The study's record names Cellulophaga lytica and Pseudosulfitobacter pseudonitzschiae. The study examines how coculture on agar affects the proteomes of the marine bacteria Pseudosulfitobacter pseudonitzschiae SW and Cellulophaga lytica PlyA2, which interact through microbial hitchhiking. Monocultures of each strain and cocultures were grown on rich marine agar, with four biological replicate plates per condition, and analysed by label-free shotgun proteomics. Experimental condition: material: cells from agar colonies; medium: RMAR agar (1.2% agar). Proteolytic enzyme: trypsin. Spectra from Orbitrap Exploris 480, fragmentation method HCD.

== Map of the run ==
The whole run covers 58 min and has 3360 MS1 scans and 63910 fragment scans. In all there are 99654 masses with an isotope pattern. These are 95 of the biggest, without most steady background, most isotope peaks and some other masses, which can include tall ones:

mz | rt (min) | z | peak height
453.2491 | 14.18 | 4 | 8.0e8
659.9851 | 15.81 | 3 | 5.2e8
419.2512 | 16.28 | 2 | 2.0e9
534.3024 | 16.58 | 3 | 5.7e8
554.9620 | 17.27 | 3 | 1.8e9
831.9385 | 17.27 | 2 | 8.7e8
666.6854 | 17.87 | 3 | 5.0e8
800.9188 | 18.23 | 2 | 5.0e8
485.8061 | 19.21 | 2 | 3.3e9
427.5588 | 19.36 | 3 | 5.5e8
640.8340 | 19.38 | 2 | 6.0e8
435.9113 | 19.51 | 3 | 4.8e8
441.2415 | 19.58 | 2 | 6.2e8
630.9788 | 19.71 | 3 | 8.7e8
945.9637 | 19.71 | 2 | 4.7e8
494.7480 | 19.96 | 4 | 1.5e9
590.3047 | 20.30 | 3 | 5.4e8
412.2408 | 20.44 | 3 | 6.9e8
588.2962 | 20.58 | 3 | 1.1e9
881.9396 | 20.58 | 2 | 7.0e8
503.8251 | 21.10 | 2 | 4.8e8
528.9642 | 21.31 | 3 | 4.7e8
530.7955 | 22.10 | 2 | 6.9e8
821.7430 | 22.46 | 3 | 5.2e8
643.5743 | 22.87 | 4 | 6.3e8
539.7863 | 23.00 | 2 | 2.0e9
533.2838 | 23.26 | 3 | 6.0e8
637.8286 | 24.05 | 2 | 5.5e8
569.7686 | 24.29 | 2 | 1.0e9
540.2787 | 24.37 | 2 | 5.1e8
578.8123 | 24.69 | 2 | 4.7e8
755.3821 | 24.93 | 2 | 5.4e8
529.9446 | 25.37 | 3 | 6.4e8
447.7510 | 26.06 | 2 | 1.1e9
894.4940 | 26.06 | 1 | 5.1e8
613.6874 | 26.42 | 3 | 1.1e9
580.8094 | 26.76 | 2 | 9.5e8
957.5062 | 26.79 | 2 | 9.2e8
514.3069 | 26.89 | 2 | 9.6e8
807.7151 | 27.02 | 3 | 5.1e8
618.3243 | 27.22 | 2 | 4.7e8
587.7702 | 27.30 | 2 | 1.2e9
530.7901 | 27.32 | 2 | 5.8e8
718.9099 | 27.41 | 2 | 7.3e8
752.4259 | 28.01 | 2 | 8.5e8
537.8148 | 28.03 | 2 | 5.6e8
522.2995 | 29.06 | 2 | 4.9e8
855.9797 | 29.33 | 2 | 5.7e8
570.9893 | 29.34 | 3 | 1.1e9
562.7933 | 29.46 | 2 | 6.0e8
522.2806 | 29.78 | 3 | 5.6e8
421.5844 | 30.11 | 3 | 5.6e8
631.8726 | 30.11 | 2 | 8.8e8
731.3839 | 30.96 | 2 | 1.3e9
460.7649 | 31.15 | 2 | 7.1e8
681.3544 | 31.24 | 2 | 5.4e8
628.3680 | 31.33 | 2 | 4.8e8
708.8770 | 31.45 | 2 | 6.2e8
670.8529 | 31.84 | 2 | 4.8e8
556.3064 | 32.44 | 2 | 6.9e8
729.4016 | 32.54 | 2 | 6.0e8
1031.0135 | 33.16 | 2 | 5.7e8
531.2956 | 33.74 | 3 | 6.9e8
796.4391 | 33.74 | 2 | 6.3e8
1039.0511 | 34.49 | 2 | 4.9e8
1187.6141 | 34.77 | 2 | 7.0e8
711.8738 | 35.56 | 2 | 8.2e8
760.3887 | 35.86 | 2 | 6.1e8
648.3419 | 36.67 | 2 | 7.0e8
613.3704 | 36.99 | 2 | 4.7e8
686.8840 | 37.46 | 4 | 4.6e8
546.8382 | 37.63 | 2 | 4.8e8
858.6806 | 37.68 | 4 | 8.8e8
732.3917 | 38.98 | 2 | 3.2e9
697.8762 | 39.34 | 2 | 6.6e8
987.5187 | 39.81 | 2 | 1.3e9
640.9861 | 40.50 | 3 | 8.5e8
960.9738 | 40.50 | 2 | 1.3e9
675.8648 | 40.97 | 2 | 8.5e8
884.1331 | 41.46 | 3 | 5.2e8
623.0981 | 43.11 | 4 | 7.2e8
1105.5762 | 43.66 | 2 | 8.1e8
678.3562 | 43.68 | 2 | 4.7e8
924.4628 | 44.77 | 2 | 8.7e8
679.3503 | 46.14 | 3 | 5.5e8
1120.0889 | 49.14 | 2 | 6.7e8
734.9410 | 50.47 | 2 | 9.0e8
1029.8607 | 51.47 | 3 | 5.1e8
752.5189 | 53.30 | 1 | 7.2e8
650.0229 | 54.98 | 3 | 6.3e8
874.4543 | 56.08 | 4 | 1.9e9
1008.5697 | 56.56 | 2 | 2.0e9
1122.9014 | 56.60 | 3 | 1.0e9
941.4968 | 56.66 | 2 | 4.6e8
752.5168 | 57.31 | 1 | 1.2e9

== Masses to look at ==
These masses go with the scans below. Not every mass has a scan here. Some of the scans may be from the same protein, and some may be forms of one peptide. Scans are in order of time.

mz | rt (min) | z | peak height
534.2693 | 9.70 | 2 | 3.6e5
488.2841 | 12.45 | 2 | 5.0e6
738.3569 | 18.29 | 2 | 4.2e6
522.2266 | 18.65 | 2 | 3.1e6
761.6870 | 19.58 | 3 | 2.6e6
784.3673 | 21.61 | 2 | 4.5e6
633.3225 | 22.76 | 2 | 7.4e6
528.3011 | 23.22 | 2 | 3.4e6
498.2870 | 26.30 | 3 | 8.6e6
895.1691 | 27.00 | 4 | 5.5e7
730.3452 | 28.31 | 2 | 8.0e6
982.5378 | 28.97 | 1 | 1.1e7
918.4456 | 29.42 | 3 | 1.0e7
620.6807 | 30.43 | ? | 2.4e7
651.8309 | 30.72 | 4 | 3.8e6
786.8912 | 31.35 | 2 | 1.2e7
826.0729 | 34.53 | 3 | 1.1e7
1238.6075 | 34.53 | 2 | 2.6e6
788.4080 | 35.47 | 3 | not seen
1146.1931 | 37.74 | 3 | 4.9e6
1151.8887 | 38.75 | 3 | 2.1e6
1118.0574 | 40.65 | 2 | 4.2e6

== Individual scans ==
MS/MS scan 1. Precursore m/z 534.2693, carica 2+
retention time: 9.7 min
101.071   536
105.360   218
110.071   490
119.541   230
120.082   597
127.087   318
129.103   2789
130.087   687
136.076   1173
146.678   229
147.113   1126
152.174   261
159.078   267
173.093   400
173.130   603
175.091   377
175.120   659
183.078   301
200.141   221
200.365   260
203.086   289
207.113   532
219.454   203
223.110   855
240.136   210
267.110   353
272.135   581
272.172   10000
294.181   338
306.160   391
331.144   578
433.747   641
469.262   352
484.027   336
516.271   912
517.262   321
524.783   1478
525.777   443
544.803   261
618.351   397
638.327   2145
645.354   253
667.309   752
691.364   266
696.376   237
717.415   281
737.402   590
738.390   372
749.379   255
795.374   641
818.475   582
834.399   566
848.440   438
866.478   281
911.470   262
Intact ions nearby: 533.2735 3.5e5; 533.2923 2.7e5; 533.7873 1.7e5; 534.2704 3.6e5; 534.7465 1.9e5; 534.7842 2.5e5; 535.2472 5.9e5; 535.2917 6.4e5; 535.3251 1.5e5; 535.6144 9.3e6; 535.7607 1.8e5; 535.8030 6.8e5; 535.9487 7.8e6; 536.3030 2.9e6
What it could be:
#1 AMQVPAGEHK (65%)
#2 anything else (35%)
Source protein: Bacterial membrane protein YfhO (Celly_2726, F0RAI0), if the peptide is right
Assigned peaks:
immonium Q 101.07
immonium H 110.07
y1-H2O 129.10
y1-NH3 130.09
y1 147.11
a2 175.09
b2 203.09
b3 331.14
y6 638.33
y7 737.40
y8-NH3 848.44

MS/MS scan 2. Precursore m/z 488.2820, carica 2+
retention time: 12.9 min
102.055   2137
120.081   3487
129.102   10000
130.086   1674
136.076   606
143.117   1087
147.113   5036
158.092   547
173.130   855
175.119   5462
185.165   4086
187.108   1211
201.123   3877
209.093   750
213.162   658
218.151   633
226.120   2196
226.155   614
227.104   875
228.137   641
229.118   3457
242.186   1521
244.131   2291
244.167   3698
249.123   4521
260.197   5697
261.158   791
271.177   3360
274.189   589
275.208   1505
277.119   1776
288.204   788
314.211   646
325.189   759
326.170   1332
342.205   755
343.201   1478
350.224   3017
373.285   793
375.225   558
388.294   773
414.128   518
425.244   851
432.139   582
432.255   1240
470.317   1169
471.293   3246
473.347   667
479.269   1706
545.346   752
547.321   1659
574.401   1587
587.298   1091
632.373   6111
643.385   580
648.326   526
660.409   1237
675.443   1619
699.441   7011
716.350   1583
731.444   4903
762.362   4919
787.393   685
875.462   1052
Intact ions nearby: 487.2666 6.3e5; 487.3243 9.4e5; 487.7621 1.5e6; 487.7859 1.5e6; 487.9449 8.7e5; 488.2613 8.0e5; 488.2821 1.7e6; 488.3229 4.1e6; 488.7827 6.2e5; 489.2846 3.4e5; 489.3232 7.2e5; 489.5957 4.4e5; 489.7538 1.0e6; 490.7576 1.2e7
What it could be:
#1 FEPEVVKK (60%)
#2 anything else (40%)
Source protein: Bacterial membrane protein YfhO (Celly_2726, F0RAI0), if the peptide is right
Assigned peaks:
immonium E 102.06
immonium F 120.08
y1-H2O 129.10
y1-NH3 130.09
y1 147.11
a2 249.12
y2 275.21
b2 277.12
internal-PEV 326.17
y6^2 350.22
y4 473.35
precursor-H2O^2 479.27
y6 699.44

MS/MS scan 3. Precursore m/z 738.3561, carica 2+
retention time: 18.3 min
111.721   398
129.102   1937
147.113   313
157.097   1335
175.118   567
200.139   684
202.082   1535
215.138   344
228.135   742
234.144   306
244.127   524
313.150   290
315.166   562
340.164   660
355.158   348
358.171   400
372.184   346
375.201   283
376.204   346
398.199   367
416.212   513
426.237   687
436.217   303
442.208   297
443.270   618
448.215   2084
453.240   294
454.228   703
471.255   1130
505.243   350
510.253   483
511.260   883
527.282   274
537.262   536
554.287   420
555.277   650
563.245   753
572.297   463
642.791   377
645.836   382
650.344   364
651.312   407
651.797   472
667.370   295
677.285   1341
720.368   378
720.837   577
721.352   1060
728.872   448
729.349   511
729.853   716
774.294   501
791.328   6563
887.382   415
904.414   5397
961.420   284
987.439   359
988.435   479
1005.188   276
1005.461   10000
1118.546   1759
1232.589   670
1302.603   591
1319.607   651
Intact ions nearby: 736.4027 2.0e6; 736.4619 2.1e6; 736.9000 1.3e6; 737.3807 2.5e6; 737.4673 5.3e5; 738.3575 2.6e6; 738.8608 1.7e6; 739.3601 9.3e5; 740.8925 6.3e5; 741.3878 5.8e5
What it could be:
#1 GVSNLTINNDGSER (90%)
Source protein: Bacterial membrane protein YfhO (Celly_2726, F0RAI0)
Assigned peaks:
a2 129.10
b2 157.10
y1 175.12
internal-NL-CO 200.14
internal-SN 202.08
internal-LT 215.14
internal-NL 228.14
b3 244.13
internal-SNL 315.17
b4-H2O 340.16
b4 358.17
internal-SNLT 416.21
y4 448.22
b5-H2O 453.24
b5-NH3 454.23
b5 471.26
b6-H2O 554.29
b6-NH3 555.28
y5 563.25
b6 572.30
y12-H2O^2 651.31
y12-NH3^2 651.80
b7-H2O 667.37
y6 677.29
precursor-H2O^2 729.35
precursor-NH3^2 729.85
y7-NH3 774.29
y7 791.33
y8-NH3 887.38
y8 904.41
y9-H2O 987.44
y9-NH3 988.44
y9 1005.46
y10 1118.55
y11 1232.59
y12-NH3 1302.60
y12 1319.61

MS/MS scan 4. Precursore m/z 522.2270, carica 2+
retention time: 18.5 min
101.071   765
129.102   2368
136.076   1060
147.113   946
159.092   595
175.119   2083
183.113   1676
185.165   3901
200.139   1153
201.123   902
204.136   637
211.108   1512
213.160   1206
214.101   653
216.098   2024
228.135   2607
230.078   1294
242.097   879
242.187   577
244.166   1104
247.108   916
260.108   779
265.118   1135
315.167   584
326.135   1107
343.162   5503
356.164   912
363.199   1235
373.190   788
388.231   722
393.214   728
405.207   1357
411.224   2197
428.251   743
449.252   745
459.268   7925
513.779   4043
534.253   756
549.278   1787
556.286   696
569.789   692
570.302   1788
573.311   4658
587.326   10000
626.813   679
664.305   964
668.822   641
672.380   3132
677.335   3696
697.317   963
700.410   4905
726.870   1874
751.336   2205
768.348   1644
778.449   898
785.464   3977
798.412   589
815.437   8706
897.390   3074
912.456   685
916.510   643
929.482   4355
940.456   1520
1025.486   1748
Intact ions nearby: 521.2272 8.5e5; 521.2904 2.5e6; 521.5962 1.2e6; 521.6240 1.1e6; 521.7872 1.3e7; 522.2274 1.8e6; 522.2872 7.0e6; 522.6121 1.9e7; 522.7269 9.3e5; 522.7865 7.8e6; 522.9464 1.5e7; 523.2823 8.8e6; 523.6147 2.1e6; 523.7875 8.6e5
What it could be:
#1 EYSDWSTR (90%)
Source protein: Bacterial membrane protein YfhO (Celly_2726, F0RAI0)
Assigned peaks:
immonium Y 136.08
immonium W 159.09
y1 175.12
a2 265.12
y3 363.20
y4 549.28
y5 664.31
y6 751.34
Apparently also in the isolation window: IVTNLKEAYESNGK, 3+, precursor 522.61. Ions: y1 147.11, y2 204.14, b2 213.16, y4 405.21, b4 428.25, y5 534.25, y6 697.32, y7 768.35, y8 897.39, y9 1025.49

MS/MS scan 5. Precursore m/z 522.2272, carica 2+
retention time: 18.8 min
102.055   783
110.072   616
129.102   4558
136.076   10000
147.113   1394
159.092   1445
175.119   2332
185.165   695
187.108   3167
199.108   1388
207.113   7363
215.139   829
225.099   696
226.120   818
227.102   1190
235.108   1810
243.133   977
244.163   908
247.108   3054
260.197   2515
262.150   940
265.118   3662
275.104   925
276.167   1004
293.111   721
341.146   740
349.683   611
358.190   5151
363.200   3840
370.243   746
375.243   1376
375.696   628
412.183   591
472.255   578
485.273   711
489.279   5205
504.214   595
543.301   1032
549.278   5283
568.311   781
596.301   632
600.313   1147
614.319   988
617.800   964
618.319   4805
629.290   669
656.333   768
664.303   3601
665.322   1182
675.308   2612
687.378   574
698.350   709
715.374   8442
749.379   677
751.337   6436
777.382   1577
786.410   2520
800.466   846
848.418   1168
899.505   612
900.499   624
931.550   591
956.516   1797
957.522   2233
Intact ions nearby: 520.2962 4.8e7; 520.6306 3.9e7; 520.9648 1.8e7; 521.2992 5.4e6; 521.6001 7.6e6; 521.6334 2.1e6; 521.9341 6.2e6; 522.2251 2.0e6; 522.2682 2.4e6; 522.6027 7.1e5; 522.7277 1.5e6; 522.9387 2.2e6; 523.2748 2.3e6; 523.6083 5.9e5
The same precursor as scan 4 and at about the same time. Recurring here: scan 4's y1, y3, y4, y5 and y6.
What it could be:
#1 EYSDWSTR (99%)
Source protein: Bacterial membrane protein YfhO (Celly_2726, F0RAI0)
Assigned peaks:
a1 102.06
immonium Y 136.08
immonium W 159.09
y1 175.12
a2 265.12
b2-H2O 275.10
y2 276.17
b2 293.11
y3 363.20
y4 549.28
y5 664.30
y6 751.34
Apparently also in the isolation window: AYEDKGLAPENLSR, 3+, precursor 521.60. Ions: b2 235.11, y2 262.15, y4 489.28, y5 618.32, y6 715.37, b7 777.38, y7 786.41, b8 848.42, y9 956.52

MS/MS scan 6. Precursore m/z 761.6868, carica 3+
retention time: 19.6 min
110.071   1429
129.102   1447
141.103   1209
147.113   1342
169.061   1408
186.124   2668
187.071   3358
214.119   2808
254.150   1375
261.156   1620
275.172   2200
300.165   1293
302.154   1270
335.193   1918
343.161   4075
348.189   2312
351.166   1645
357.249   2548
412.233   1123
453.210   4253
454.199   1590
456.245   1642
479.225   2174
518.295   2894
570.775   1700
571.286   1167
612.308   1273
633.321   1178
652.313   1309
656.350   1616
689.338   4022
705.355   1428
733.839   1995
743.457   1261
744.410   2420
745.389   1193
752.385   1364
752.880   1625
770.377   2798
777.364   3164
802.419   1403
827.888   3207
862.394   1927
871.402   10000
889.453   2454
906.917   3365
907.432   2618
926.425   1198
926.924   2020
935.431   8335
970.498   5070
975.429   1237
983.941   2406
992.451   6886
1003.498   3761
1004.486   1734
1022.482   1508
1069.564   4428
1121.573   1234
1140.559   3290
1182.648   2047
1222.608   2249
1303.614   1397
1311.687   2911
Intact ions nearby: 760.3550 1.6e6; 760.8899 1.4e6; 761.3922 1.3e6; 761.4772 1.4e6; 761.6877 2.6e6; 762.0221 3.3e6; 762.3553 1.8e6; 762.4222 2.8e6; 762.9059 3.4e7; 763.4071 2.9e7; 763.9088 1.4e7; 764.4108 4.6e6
What it could be:
#1 EGLNGASTSYYHNSIGGYHGAK (99%)
Source protein: Bacterial membrane protein YfhO (Celly_2726, F0RAI0)
Assigned peaks:
immonium H 110.07
y1-H2O 129.10
y1 147.11
b2-H2O 169.06
b2 187.07
y3 275.17
y4 412.23
b5-H2O 453.21
b5-NH3 454.20
y11^2 570.78
y12^2 652.31
y7 689.34
y13^2 733.84
y14^2 777.36
y8 802.42
y15^2 827.89
y16-H2O^2 862.39
y16^2 871.40
y9 889.45
y17^2 906.92
y18-H2O^2 926.43
y18-NH3^2 926.92
y18^2 935.43
y19-NH3^2 983.94
y19^2 992.45
y10 1003.50
y11 1140.56
y12 1303.61

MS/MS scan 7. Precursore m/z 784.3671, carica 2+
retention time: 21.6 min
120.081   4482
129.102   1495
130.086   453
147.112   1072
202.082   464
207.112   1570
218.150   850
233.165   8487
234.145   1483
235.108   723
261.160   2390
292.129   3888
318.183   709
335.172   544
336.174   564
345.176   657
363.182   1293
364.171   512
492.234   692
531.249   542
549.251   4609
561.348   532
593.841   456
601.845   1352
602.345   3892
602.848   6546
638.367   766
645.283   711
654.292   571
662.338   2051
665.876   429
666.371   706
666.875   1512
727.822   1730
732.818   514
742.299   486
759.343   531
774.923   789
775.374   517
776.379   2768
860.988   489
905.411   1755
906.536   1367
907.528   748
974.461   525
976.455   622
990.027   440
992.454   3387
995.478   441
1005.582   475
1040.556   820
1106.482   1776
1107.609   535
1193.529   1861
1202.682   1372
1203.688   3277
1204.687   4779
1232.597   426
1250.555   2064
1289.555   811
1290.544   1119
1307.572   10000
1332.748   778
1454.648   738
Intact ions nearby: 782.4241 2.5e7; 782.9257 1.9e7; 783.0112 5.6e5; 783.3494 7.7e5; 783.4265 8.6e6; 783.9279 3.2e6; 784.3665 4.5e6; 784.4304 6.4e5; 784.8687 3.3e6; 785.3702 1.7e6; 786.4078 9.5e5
What it could be:
#1 LFGGSNSENLGEESK (99%)
Source protein: Bacterial membrane protein YfhO (Celly_2726, F0RAI0)
Assigned peaks:
immonium F 120.08
y1-H2O 129.10
y1-NH3 130.09
y1 147.11
internal-SN 202.08
a2 233.17
y2 234.15
b2 261.16
b3 318.18
y3-H2O 345.18
y3 363.18
y4 492.23
y5-H2O 531.25
y5 549.25
y13-H2O^2 645.28
y13^2 654.29
y6 662.34
y14^2 727.82
y7-NH3 759.34
precursor-H2O^2 775.37
y7 776.38
y8 905.41
y9-H2O 974.46
y9 992.45
y10 1106.48
y11 1193.53
y12 1250.56
y13-H2O 1289.56
y13-NH3 1290.54
y13 1307.57
y14 1454.65

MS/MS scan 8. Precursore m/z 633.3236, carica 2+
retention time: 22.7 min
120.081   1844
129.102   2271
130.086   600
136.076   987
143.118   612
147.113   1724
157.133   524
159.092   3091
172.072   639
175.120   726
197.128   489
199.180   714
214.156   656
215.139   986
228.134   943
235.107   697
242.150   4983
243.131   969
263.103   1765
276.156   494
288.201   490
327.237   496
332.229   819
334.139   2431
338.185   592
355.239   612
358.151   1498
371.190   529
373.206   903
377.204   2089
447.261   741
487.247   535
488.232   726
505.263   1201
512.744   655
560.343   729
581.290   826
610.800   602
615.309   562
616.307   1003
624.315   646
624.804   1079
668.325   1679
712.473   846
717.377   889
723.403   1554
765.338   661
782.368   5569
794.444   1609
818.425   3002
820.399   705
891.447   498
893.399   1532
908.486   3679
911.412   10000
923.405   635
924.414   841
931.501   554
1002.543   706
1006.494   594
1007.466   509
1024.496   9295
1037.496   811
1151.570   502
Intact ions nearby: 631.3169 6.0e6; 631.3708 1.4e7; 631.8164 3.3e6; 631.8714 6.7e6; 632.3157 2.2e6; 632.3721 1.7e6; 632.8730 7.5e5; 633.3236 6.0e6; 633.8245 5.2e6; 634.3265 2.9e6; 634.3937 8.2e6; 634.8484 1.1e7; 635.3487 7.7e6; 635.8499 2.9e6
What it could be:
#1 NGWNAYIDGKK (90%)
Source protein: Bacterial membrane protein YfhO (Celly_2726, F0RAI0)
Assigned peaks:
y1-H2O 129.10
y1-NH3 130.09
immonium Y 136.08
y1 147.11
immonium W 159.09
b2 172.07
y3 332.23
b3 358.15
y4 447.26
y5 560.34
precursor-H2O^2 624.32
precursor-NH3^2 624.80
y6 723.40
y7 794.44
y8-NH3 891.45
y8 908.49

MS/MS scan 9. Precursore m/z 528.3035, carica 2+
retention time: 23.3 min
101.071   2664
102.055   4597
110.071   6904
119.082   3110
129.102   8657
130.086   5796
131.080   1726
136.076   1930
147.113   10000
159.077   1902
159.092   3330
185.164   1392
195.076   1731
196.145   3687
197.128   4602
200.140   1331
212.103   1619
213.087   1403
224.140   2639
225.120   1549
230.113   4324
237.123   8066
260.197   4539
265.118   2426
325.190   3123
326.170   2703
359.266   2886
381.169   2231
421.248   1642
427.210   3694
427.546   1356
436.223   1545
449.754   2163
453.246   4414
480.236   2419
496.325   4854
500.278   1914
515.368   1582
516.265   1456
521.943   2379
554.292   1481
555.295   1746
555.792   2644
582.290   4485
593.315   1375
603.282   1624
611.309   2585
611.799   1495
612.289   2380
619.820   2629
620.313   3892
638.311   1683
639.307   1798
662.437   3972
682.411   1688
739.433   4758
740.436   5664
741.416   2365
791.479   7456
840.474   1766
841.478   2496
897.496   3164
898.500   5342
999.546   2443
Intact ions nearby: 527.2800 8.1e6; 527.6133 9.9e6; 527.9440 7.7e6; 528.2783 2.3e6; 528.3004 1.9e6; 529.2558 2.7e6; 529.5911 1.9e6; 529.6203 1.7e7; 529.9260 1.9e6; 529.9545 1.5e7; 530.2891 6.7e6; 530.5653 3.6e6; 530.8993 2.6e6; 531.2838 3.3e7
What it could be:
#1 TYEFLVRK (90%)
Source protein: Bacterial membrane protein YfhO (Celly_2726, F0RAI0)
Assigned peaks:
immonium E 102.06
y1-H2O 129.10
y1-NH3 130.09
immonium Y 136.08
y1 147.11
a2 237.12
b2 265.12
y4 515.37
y5 662.44
y6 791.48

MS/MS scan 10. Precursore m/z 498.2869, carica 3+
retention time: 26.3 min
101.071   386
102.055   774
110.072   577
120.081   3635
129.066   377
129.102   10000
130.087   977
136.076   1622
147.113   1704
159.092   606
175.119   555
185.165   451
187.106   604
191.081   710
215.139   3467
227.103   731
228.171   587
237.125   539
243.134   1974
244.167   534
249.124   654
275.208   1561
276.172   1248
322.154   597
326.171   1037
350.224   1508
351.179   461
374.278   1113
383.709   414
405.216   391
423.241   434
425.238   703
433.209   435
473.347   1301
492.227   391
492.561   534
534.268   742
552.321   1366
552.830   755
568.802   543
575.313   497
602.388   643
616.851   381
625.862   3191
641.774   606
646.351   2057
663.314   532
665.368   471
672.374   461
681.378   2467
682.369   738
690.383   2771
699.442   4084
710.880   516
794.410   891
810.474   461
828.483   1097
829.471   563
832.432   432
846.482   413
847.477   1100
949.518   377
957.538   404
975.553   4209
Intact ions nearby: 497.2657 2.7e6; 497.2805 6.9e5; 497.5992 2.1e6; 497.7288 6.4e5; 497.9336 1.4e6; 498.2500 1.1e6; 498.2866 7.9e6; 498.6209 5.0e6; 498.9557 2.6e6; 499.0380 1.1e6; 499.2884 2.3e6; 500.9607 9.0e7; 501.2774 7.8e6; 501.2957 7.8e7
What it could be:
#1 IEFKFEPEVVKK (99%)
Source protein: Bacterial membrane protein YfhO (Celly_2726, F0RAI0)
Assigned peaks:
immonium E 102.06
immonium F 120.08
y1-H2O 129.10
y1-NH3 130.09
y1 147.11
a2 215.14
internal-EP 227.10
internal-VK 228.17
b2 243.13
y2 275.21
internal-FK 276.17
internal-PEV 326.17
y6^2 350.22
y3 374.28
internal-EFK 405.22
internal-FKF 423.24
internal-PEVV 425.24
y4 473.35
y5 602.39
y10-H2O^2 616.85
y10^2 625.86
b5 665.37
y11-H2O^2 681.38
y11^2 690.38
y6 699.44
b6 794.41
y7-H2O 810.47
y7 828.48
y8-H2O 957.54
y8 975.55

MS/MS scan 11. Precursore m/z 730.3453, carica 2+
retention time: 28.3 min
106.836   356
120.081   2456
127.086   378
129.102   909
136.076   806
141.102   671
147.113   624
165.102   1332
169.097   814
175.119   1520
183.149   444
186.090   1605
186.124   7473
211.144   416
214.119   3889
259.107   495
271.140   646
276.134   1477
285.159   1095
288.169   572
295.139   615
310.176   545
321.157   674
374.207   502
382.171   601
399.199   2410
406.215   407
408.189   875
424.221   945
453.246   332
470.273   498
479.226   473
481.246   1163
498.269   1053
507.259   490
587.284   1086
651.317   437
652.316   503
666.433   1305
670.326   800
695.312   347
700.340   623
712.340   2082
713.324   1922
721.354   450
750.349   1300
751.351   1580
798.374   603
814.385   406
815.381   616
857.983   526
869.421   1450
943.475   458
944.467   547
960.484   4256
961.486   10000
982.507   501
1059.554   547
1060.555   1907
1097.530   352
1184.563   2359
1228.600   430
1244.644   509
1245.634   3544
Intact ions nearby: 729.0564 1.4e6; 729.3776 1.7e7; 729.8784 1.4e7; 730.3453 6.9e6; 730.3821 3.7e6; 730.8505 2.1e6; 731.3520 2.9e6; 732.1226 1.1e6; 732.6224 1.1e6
What it could be:
#1 FQSDIAQYTGMAK (90%)
Source protein: Bacterial membrane protein YfhO (Celly_2726, F0RAI0)
Assigned peaks:
immonium F 120.08
y1-H2O 129.10
immonium Y 136.08
y1 147.11
b2-NH3 259.11
b2 276.13
y4 406.22
y5 507.26
y6-H2O 652.32
y6 670.33
y7 798.37
y8 869.42
y9 982.51
y10 1097.53
y11 1184.56

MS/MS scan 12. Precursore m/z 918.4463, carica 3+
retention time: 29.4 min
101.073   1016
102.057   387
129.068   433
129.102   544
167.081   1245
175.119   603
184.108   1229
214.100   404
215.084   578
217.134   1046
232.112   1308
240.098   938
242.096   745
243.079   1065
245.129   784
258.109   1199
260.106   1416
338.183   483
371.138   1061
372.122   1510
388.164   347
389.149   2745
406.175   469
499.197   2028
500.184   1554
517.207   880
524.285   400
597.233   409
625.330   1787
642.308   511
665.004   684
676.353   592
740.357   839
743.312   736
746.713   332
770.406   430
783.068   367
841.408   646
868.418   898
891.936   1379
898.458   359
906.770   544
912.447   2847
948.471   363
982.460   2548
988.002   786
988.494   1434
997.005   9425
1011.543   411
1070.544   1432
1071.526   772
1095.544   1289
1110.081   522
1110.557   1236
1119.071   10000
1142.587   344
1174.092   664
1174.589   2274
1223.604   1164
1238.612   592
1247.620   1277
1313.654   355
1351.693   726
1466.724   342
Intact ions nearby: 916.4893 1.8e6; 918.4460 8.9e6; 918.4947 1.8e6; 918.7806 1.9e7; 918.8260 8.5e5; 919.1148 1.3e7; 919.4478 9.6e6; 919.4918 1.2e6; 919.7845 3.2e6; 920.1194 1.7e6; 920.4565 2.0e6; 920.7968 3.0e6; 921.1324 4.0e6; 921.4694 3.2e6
What it could be:
#1 QMEQPFPLTNTDKQINQDTSVYR (99%)
Source protein: Bacterial membrane protein YfhO (Celly_2726, F0RAI0)
Assigned peaks:
a1 101.07
y1 175.12
internal-PF-CO 217.13
a2 232.11
internal-EQ-H2O 240.10
b2-H2O 242.10
b2-NH3 243.08
internal-PF 245.13
internal-EQ 258.11
b2 260.11
y2 338.18
b3-H2O 371.14
b3-NH3 372.12
b3 389.15
b4-H2O 499.20
b4-NH3 500.18
b4 517.21
y4 524.29
b5-NH3 597.23
y5 625.33
internal-PLTNTD 642.31
y11^2 676.35
y6 740.36
b6-H2O 743.31
y14^2 841.41
y7 868.42
y15^2 891.94
precursor-H2O^3 912.45
y16^2 948.47
y8 982.46
y17-H2O^2 988.00
y17-NH3^2 988.49
y17^2 997.01
y18^2 1070.54
y9 1095.54
y19-NH3^2 1110.56
y19^2 1119.07
y20-H2O^2 1174.09
y20-NH3^2 1174.59
y10 1223.60
y21-H2O^2 1238.61
y21^2 1247.62
y11 1351.69
y12 1466.72

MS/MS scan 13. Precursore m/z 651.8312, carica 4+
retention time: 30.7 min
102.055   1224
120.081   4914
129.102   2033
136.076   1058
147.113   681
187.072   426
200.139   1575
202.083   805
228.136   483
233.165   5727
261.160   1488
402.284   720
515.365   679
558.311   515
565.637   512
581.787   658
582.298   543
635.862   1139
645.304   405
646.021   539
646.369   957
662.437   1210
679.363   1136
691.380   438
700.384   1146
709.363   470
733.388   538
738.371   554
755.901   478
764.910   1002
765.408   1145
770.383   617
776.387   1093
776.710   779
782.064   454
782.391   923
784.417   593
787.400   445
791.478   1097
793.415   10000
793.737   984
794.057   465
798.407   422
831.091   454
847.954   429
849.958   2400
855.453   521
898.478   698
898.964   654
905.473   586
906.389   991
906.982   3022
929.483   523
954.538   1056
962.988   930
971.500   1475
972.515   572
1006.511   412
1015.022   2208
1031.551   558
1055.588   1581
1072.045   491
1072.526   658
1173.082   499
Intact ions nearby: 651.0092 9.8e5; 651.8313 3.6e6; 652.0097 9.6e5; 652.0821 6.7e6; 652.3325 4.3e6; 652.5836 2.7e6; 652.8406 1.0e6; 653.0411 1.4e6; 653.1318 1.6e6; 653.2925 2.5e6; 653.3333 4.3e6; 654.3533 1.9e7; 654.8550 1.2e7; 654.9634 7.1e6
Against scan 9, the neutral mass is about 1548.70 Da heavier. Recurring here: that scan's y1, y4, y5 and y6.
What it could be:
#1 LFGGSNSENLGEESKTYEFLVRK (99%)
Source protein: Bacterial membrane protein YfhO (Celly_2726, F0RAI0)
Assigned peaks:
immonium E 102.06
immonium F 120.08
y1-H2O 129.10
immonium Y 136.08
y1 147.11
internal-GE 187.07
internal-NL-CO 200.14
internal-SN 202.08
internal-NL 228.14
a2 233.17
b2 261.16
y3 402.28
y4 515.37
y10^2 635.86
b7-H2O 645.30
y5 662.44
y11-H2O^2 691.38
y11^2 700.38
y12-H2O^2 755.90
y12^2 764.91
y12^2+i 765.41
y21^3 782.06
y13-H2O^2 784.42
y6 791.48
y13^2 793.42
y14^2 849.96
y15-NH3^2 898.48
b9 906.39
y15^2 906.98
y7 954.54
y16-NH3^2 962.99
y16^2 971.50
y17-NH3^2 1006.51
y17^2 1015.02
y8 1055.59
y18^2 1072.05

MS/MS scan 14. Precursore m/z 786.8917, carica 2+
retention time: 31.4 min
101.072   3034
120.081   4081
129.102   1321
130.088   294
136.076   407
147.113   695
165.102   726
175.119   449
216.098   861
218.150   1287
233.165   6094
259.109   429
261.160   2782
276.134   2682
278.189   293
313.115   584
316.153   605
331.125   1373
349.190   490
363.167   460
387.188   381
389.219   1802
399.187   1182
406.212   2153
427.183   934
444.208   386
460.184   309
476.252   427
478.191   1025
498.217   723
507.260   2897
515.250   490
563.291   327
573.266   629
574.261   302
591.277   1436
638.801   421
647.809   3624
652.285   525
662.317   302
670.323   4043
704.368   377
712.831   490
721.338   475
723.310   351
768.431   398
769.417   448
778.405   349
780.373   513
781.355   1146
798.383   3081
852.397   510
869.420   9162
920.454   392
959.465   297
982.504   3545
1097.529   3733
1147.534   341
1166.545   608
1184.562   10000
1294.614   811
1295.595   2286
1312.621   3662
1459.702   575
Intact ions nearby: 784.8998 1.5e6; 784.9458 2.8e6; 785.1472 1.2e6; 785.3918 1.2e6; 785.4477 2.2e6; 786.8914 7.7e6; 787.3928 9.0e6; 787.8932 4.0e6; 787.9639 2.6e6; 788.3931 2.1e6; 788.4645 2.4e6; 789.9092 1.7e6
Relative to scan 11, the neutral mass is about 113.09 Da heavier. Shared peaks include that scan's y4, y5, y6, y7, y8, y9, y10 and y11. Moved by the same mass: scan 11's b2 to 389.22 (b3 here).
What it could be:
#1 IFQSDIAQYTGMAK (99%)
Source protein: Bacterial membrane protein YfhO (Celly_2726, F0RAI0)
Assigned peaks:
immonium Q 101.07
immonium F 120.08
y1-H2O 129.10
y1-NH3 130.09
immonium Y 136.08
y1 147.11
internal-QS 216.10
y2 218.15
a2 233.17
b2 261.16
internal-FQ 276.13
internal-QSD-H2O 313.12
internal-SDI 316.15
internal-QSD 331.13
y3 349.19
internal-FQS 363.17
internal-SDIA 387.19
b3 389.22
y4 406.21
internal-QSDI 444.21
b4 476.25
internal-FQSD 478.19
y5 507.26
b5-H2O 573.27
b5 591.28
y12-H2O^2 647.81
y6 670.32
b6 704.37
y13-H2O^2 721.34
y7-H2O 780.37
y7-NH3 781.36
y7 798.38
y8-NH3 852.40
y8 869.42
y9 982.50
y10 1097.53
y11-H2O 1166.55
y11 1184.56
y12-H2O 1294.61
y12-NH3 1295.60
y12 1312.62
y13 1459.70

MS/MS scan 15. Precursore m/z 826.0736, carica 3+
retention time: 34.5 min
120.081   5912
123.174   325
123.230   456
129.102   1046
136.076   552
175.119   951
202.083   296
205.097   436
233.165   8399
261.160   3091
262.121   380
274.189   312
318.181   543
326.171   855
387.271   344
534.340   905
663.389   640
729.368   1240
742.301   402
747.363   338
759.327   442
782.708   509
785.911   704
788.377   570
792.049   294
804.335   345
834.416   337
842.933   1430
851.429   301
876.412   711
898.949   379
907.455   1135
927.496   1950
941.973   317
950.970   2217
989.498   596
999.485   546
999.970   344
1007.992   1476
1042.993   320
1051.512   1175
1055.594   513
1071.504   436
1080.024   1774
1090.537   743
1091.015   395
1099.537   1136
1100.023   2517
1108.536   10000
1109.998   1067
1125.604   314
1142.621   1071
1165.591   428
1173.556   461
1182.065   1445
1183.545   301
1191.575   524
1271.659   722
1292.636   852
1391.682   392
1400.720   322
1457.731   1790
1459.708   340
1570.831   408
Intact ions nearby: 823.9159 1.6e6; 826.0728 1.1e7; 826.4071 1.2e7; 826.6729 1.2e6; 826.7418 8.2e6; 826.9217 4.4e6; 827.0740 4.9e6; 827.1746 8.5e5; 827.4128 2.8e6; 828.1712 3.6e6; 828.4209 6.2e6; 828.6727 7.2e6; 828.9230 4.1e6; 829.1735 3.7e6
Compared with scan 13, this peptide measures about 128.10 Da lighter. The peaks in common include scan 13's b2. Shifted by that mass: scan 13's y3 to 274.19 (y2 here), y4 to 387.27 (y3 here), y5 to 534.34 (y4 here), y6 to 663.39 (y5 here), y8 to 927.50 (y7 here).
What it could be:
#1 LFGGSNSENLGEESKTYEFLVR (99%)
Source protein: Bacterial membrane protein YfhO (Celly_2726, F0RAI0)
Assigned peaks:
immonium F 120.08
immonium Y 136.08
y1 175.12
internal-SN 202.08
internal-FG 205.10
a2 233.17
b2 261.16
internal-FGG 262.12
y2 274.19
b3 318.18
y3 387.27
y4 534.34
y5 663.39
y12^2 729.37
y13^2 785.91
y21^3 788.38
y14-NH3^2 834.42
y14^2 842.93
y15-NH3^2 898.95
y15^2 907.46
y7 927.50
y16-H2O^2 941.97
y16^2 950.97
y17-NH3^2 999.49
y17^2 1007.99
y18-NH3^2 1042.99
y18^2 1051.51
y8 1055.59
y19-NH3^2 1071.50
y19^2 1080.02
y20-H2O^2 1099.54
y20-NH3^2 1100.02
y20^2 1108.54
y9-NH3 1125.60
y9 1142.62
y21-NH3^2 1173.56
y21^2 1182.07
y10 1271.66
y11 1400.72
y12 1457.73
y13 1570.83

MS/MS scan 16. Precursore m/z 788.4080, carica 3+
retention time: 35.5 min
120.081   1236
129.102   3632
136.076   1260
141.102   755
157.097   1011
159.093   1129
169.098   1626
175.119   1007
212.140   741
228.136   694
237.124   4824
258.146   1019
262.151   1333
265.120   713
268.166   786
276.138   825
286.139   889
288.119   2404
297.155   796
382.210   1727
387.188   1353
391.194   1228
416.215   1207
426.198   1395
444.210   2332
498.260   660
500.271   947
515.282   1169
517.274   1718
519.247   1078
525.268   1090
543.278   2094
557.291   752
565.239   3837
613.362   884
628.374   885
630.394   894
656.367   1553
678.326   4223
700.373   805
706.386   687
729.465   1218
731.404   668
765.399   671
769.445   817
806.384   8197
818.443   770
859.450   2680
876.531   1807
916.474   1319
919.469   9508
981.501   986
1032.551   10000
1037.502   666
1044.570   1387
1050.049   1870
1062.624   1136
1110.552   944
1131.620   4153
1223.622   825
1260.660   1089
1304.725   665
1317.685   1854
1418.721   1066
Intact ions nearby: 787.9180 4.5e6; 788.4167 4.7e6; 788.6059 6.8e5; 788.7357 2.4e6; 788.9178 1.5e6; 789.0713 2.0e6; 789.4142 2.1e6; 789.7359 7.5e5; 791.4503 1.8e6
What it could be:
#1 TYPAVNPNAMGNAWFVQNLKK (90%)
Source protein: Bacterial membrane protein YfhO (Celly_2726, F0RAI0)
Assigned peaks:
immonium F 120.08
y1-H2O 129.10
immonium Y 136.08
immonium W 159.09
a2 237.12
b2 265.12
internal-PAV 268.17
internal-PAVN 382.21
y5-NH3 613.36
y5 630.39
y19^3 700.37
y6 729.47
y15^2 859.45
y7 876.53
y16^2 916.47
y19^2 1050.05
y8 1062.62
y11 1304.73
y12-NH3 1418.72

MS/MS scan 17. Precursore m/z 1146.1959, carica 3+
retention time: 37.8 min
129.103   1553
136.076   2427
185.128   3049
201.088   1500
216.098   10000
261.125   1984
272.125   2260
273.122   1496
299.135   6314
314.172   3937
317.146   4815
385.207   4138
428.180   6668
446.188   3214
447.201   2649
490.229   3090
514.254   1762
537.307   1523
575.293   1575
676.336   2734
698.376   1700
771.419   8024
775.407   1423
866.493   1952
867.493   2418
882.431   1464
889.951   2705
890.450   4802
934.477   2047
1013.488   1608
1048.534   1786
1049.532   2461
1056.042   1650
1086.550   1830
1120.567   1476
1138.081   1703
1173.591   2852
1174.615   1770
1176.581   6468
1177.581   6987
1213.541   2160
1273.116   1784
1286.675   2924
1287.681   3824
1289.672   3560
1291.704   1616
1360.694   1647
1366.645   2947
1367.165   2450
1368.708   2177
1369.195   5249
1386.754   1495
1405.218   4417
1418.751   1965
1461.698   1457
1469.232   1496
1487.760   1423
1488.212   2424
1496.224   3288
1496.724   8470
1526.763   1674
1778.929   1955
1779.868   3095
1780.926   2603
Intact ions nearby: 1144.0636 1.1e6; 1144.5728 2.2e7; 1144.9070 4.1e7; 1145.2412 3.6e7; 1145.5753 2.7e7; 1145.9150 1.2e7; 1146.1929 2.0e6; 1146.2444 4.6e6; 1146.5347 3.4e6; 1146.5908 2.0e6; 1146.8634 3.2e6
What it could be:
#1 TNTEPYWTNSAFGGMPTYQ(+0.98)LGANYPHNYIK (55%)
#2 TNTEPYWTN(+0.98)SAFGGMPTYQLGANYPHNYIK (25%)
#3 anything else (20%)
Same sequence; the site is what is uncertain.
Source protein: Bacterial membrane protein YfhO (Celly_2726, F0RAI0), if the peptide is right
Assigned peaks for the first candidate:
y1-H2O 129.10
immonium Y 136.08
b2 216.10
internal-NSA 273.12
b3-H2O 299.14
b3 317.15
b4-H2O 428.18
b4 446.19
internal-PYW 447.20
y4 537.31
y6 771.42
y15^2 890.45
y7 934.48
y8 1048.53
y10 1176.58
y10+i 1177.58
y23^2 1273.12
y11 1289.67
y15 1779.87

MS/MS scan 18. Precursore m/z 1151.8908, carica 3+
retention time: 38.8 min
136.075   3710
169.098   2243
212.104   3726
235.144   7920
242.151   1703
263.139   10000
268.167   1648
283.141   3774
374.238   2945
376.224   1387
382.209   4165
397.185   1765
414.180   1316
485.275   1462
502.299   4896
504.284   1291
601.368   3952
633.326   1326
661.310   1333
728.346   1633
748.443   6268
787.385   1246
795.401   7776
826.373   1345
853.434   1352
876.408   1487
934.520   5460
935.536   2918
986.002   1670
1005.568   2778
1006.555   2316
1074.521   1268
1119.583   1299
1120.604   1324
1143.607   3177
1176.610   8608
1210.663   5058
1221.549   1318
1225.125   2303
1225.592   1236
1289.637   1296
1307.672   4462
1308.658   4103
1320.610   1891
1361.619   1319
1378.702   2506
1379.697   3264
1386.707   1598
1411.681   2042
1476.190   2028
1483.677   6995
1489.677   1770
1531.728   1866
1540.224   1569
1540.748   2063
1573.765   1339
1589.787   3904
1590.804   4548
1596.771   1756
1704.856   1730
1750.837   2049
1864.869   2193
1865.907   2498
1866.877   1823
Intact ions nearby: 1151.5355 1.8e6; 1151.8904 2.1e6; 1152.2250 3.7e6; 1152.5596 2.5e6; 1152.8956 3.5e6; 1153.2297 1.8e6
What it could be:
#1 YVIQEDEEGRTYPAVNPNAMGNAWFVQNLK (99%)
Source protein: Bacterial membrane protein YfhO (Celly_2726, F0RAI0)
Assigned peaks:
immonium Y 136.08
internal-PA 169.10
internal-NP 212.10
a2 235.14
internal-IQ 242.15
b2 263.14
internal-PAV 268.17
internal-PNA 283.14
y3 374.24
b3 376.22
internal-PAVN 382.21
internal-NPNA 397.19
internal-PNAM 414.18
y4-NH3 485.28
y4 502.30
b4 504.28
y5 601.37
b5 633.33
y6 748.44
y14^2 795.40
b14^2 826.37
y7 934.52
y18^2 986.00
y8 1005.57
y9 1119.58
y10 1176.61
y11 1307.67
b11 1320.61
y12 1378.70
y12+i 1379.70
b12 1483.68
b27-H2O^2 1531.73
y14 1589.79
b15 1750.84
b16 1864.87

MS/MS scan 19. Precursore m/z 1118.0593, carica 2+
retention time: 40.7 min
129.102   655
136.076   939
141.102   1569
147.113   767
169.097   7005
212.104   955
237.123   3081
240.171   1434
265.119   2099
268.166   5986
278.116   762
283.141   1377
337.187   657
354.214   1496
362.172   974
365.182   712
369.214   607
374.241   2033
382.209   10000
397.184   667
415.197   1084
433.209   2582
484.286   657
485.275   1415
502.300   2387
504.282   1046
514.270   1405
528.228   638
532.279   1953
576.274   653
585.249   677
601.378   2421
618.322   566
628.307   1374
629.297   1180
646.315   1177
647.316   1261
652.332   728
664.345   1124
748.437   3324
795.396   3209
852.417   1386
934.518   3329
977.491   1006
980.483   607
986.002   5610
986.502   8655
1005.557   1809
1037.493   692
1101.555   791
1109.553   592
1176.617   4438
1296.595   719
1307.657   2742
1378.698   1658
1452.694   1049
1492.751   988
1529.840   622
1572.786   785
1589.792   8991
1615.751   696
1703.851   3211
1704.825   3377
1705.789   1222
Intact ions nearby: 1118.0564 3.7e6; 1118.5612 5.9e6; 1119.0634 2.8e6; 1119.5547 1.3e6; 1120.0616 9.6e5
Compared with scan 16, this peptide measures about 128.10 Da lighter. Recurring here: scan 16's b2. Shifted by that mass, divided by the ion's charge: scan 16's y5 to 502.30 (y4 here), y7 to 748.44 (y6 here), y8 to 934.52 (y7 here), y11 to 1176.62 (y10 here), y15^2 to 795.40 (y14^2 here).
What it could be:
#1 TYPAVNPNAMGNAWFVQNLK (99%)
Source protein: Bacterial membrane protein YfhO (Celly_2726, F0RAI0)
Assigned peaks:
y1-H2O 129.10
immonium Y 136.08
internal-PA-CO 141.10
y1 147.11
internal-PA 169.10
internal-NP 212.10
a2 237.12
b2 265.12
internal-PAV 268.17
internal-PNA 283.14
b3 362.17
y3 374.24
internal-PAVN 382.21
internal-NPNA 397.18
b4-H2O 415.20
b4 433.21
y4-H2O 484.29
y4-NH3 485.28
y4 502.30
a5 504.28
b5-H2O 514.27
b5 532.28
internal-PNAMGN 585.25
a6 618.32
b6-H2O 628.31
b6-NH3 629.30
b6 646.32
y6 748.44
y14^2 795.40
y15^2 852.42
y7 934.52
y18-NH3^2 977.49
y18^2 986.00
y18^2+i 986.50
y8 1005.56
precursor-NH3^2 1109.55
y10 1176.62
y11 1307.66
y12 1378.70
y13 1492.75
y14 1589.79
y15 1703.85

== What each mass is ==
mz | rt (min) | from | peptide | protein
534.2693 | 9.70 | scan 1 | AMQVPAGEHK (uncertain) | Bacterial membrane protein YfhO (F0RAI0), if the peptide is right
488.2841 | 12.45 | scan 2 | FEPEVVKK (uncertain) | Bacterial membrane protein YfhO (F0RAI0), if the peptide is right
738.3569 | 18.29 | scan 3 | GVSNLTINNDGSER | Bacterial membrane protein YfhO (F0RAI0)
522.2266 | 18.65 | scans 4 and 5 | EYSDWSTR | Bacterial membrane protein YfhO (F0RAI0)
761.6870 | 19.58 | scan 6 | EGLNGASTSYYHNSIGGYHGAK | Bacterial membrane protein YfhO (F0RAI0)
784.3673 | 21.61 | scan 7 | LFGGSNSENLGEESK | Bacterial membrane protein YfhO (F0RAI0)
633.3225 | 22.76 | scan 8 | NGWNAYIDGKK | Bacterial membrane protein YfhO (F0RAI0)
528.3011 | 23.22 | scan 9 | TYEFLVRK | Bacterial membrane protein YfhO (F0RAI0)
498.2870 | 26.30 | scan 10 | IEFKFEPEVVKK | Bacterial membrane protein YfhO (F0RAI0)
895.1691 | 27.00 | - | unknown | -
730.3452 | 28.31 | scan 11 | FQSDIAQYTGMAK | Bacterial membrane protein YfhO (F0RAI0)
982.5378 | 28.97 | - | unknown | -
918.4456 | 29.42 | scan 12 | QMEQPFPLTNTDKQINQDTSVYR | Bacterial membrane protein YfhO (F0RAI0)
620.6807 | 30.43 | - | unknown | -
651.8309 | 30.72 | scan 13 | LFGGSNSENLGEESKTYEFLVRK | Bacterial membrane protein YfhO (F0RAI0)
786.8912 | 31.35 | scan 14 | IFQSDIAQYTGMAK | Bacterial membrane protein YfhO (F0RAI0)
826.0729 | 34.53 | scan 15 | LFGGSNSENLGEESKTYEFLVR | Bacterial membrane protein YfhO (F0RAI0)
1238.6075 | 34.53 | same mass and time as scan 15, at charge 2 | LFGGSNSENLGEESKTYEFLVR | Bacterial membrane protein YfhO (F0RAI0)
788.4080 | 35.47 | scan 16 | TYPAVNPNAMGNAWFVQNLKK | Bacterial membrane protein YfhO (F0RAI0)
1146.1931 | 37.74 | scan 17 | TNTEPYWTNSAFGGMPTYQ(+0.98)LGANYPHNYIK (uncertain) | Bacterial membrane protein YfhO (F0RAI0), if the peptide is right
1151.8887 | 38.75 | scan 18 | YVIQEDEEGRTYPAVNPNAMGNAWFVQNLK | Bacterial membrane protein YfhO (F0RAI0)
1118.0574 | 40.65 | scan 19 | TYPAVNPNAMGNAWFVQNLK | Bacterial membrane protein YfhO (F0RAI0)

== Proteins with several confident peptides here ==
- Scans 3, 4, 5, 6, 7, 8, 9, 10, 11, 12, 13, 14, 15, 16, 18 and 19: 15 peptides of Bacterial membrane protein YfhO (Celly_2726, F0RAI0). These scans cover residues 35-48, 246-267, 296-318, 555-577, 583-604, 631-661, 735-745 and 767-778 of its 812 residues. Scans 1, 2 and 17 may belong here too.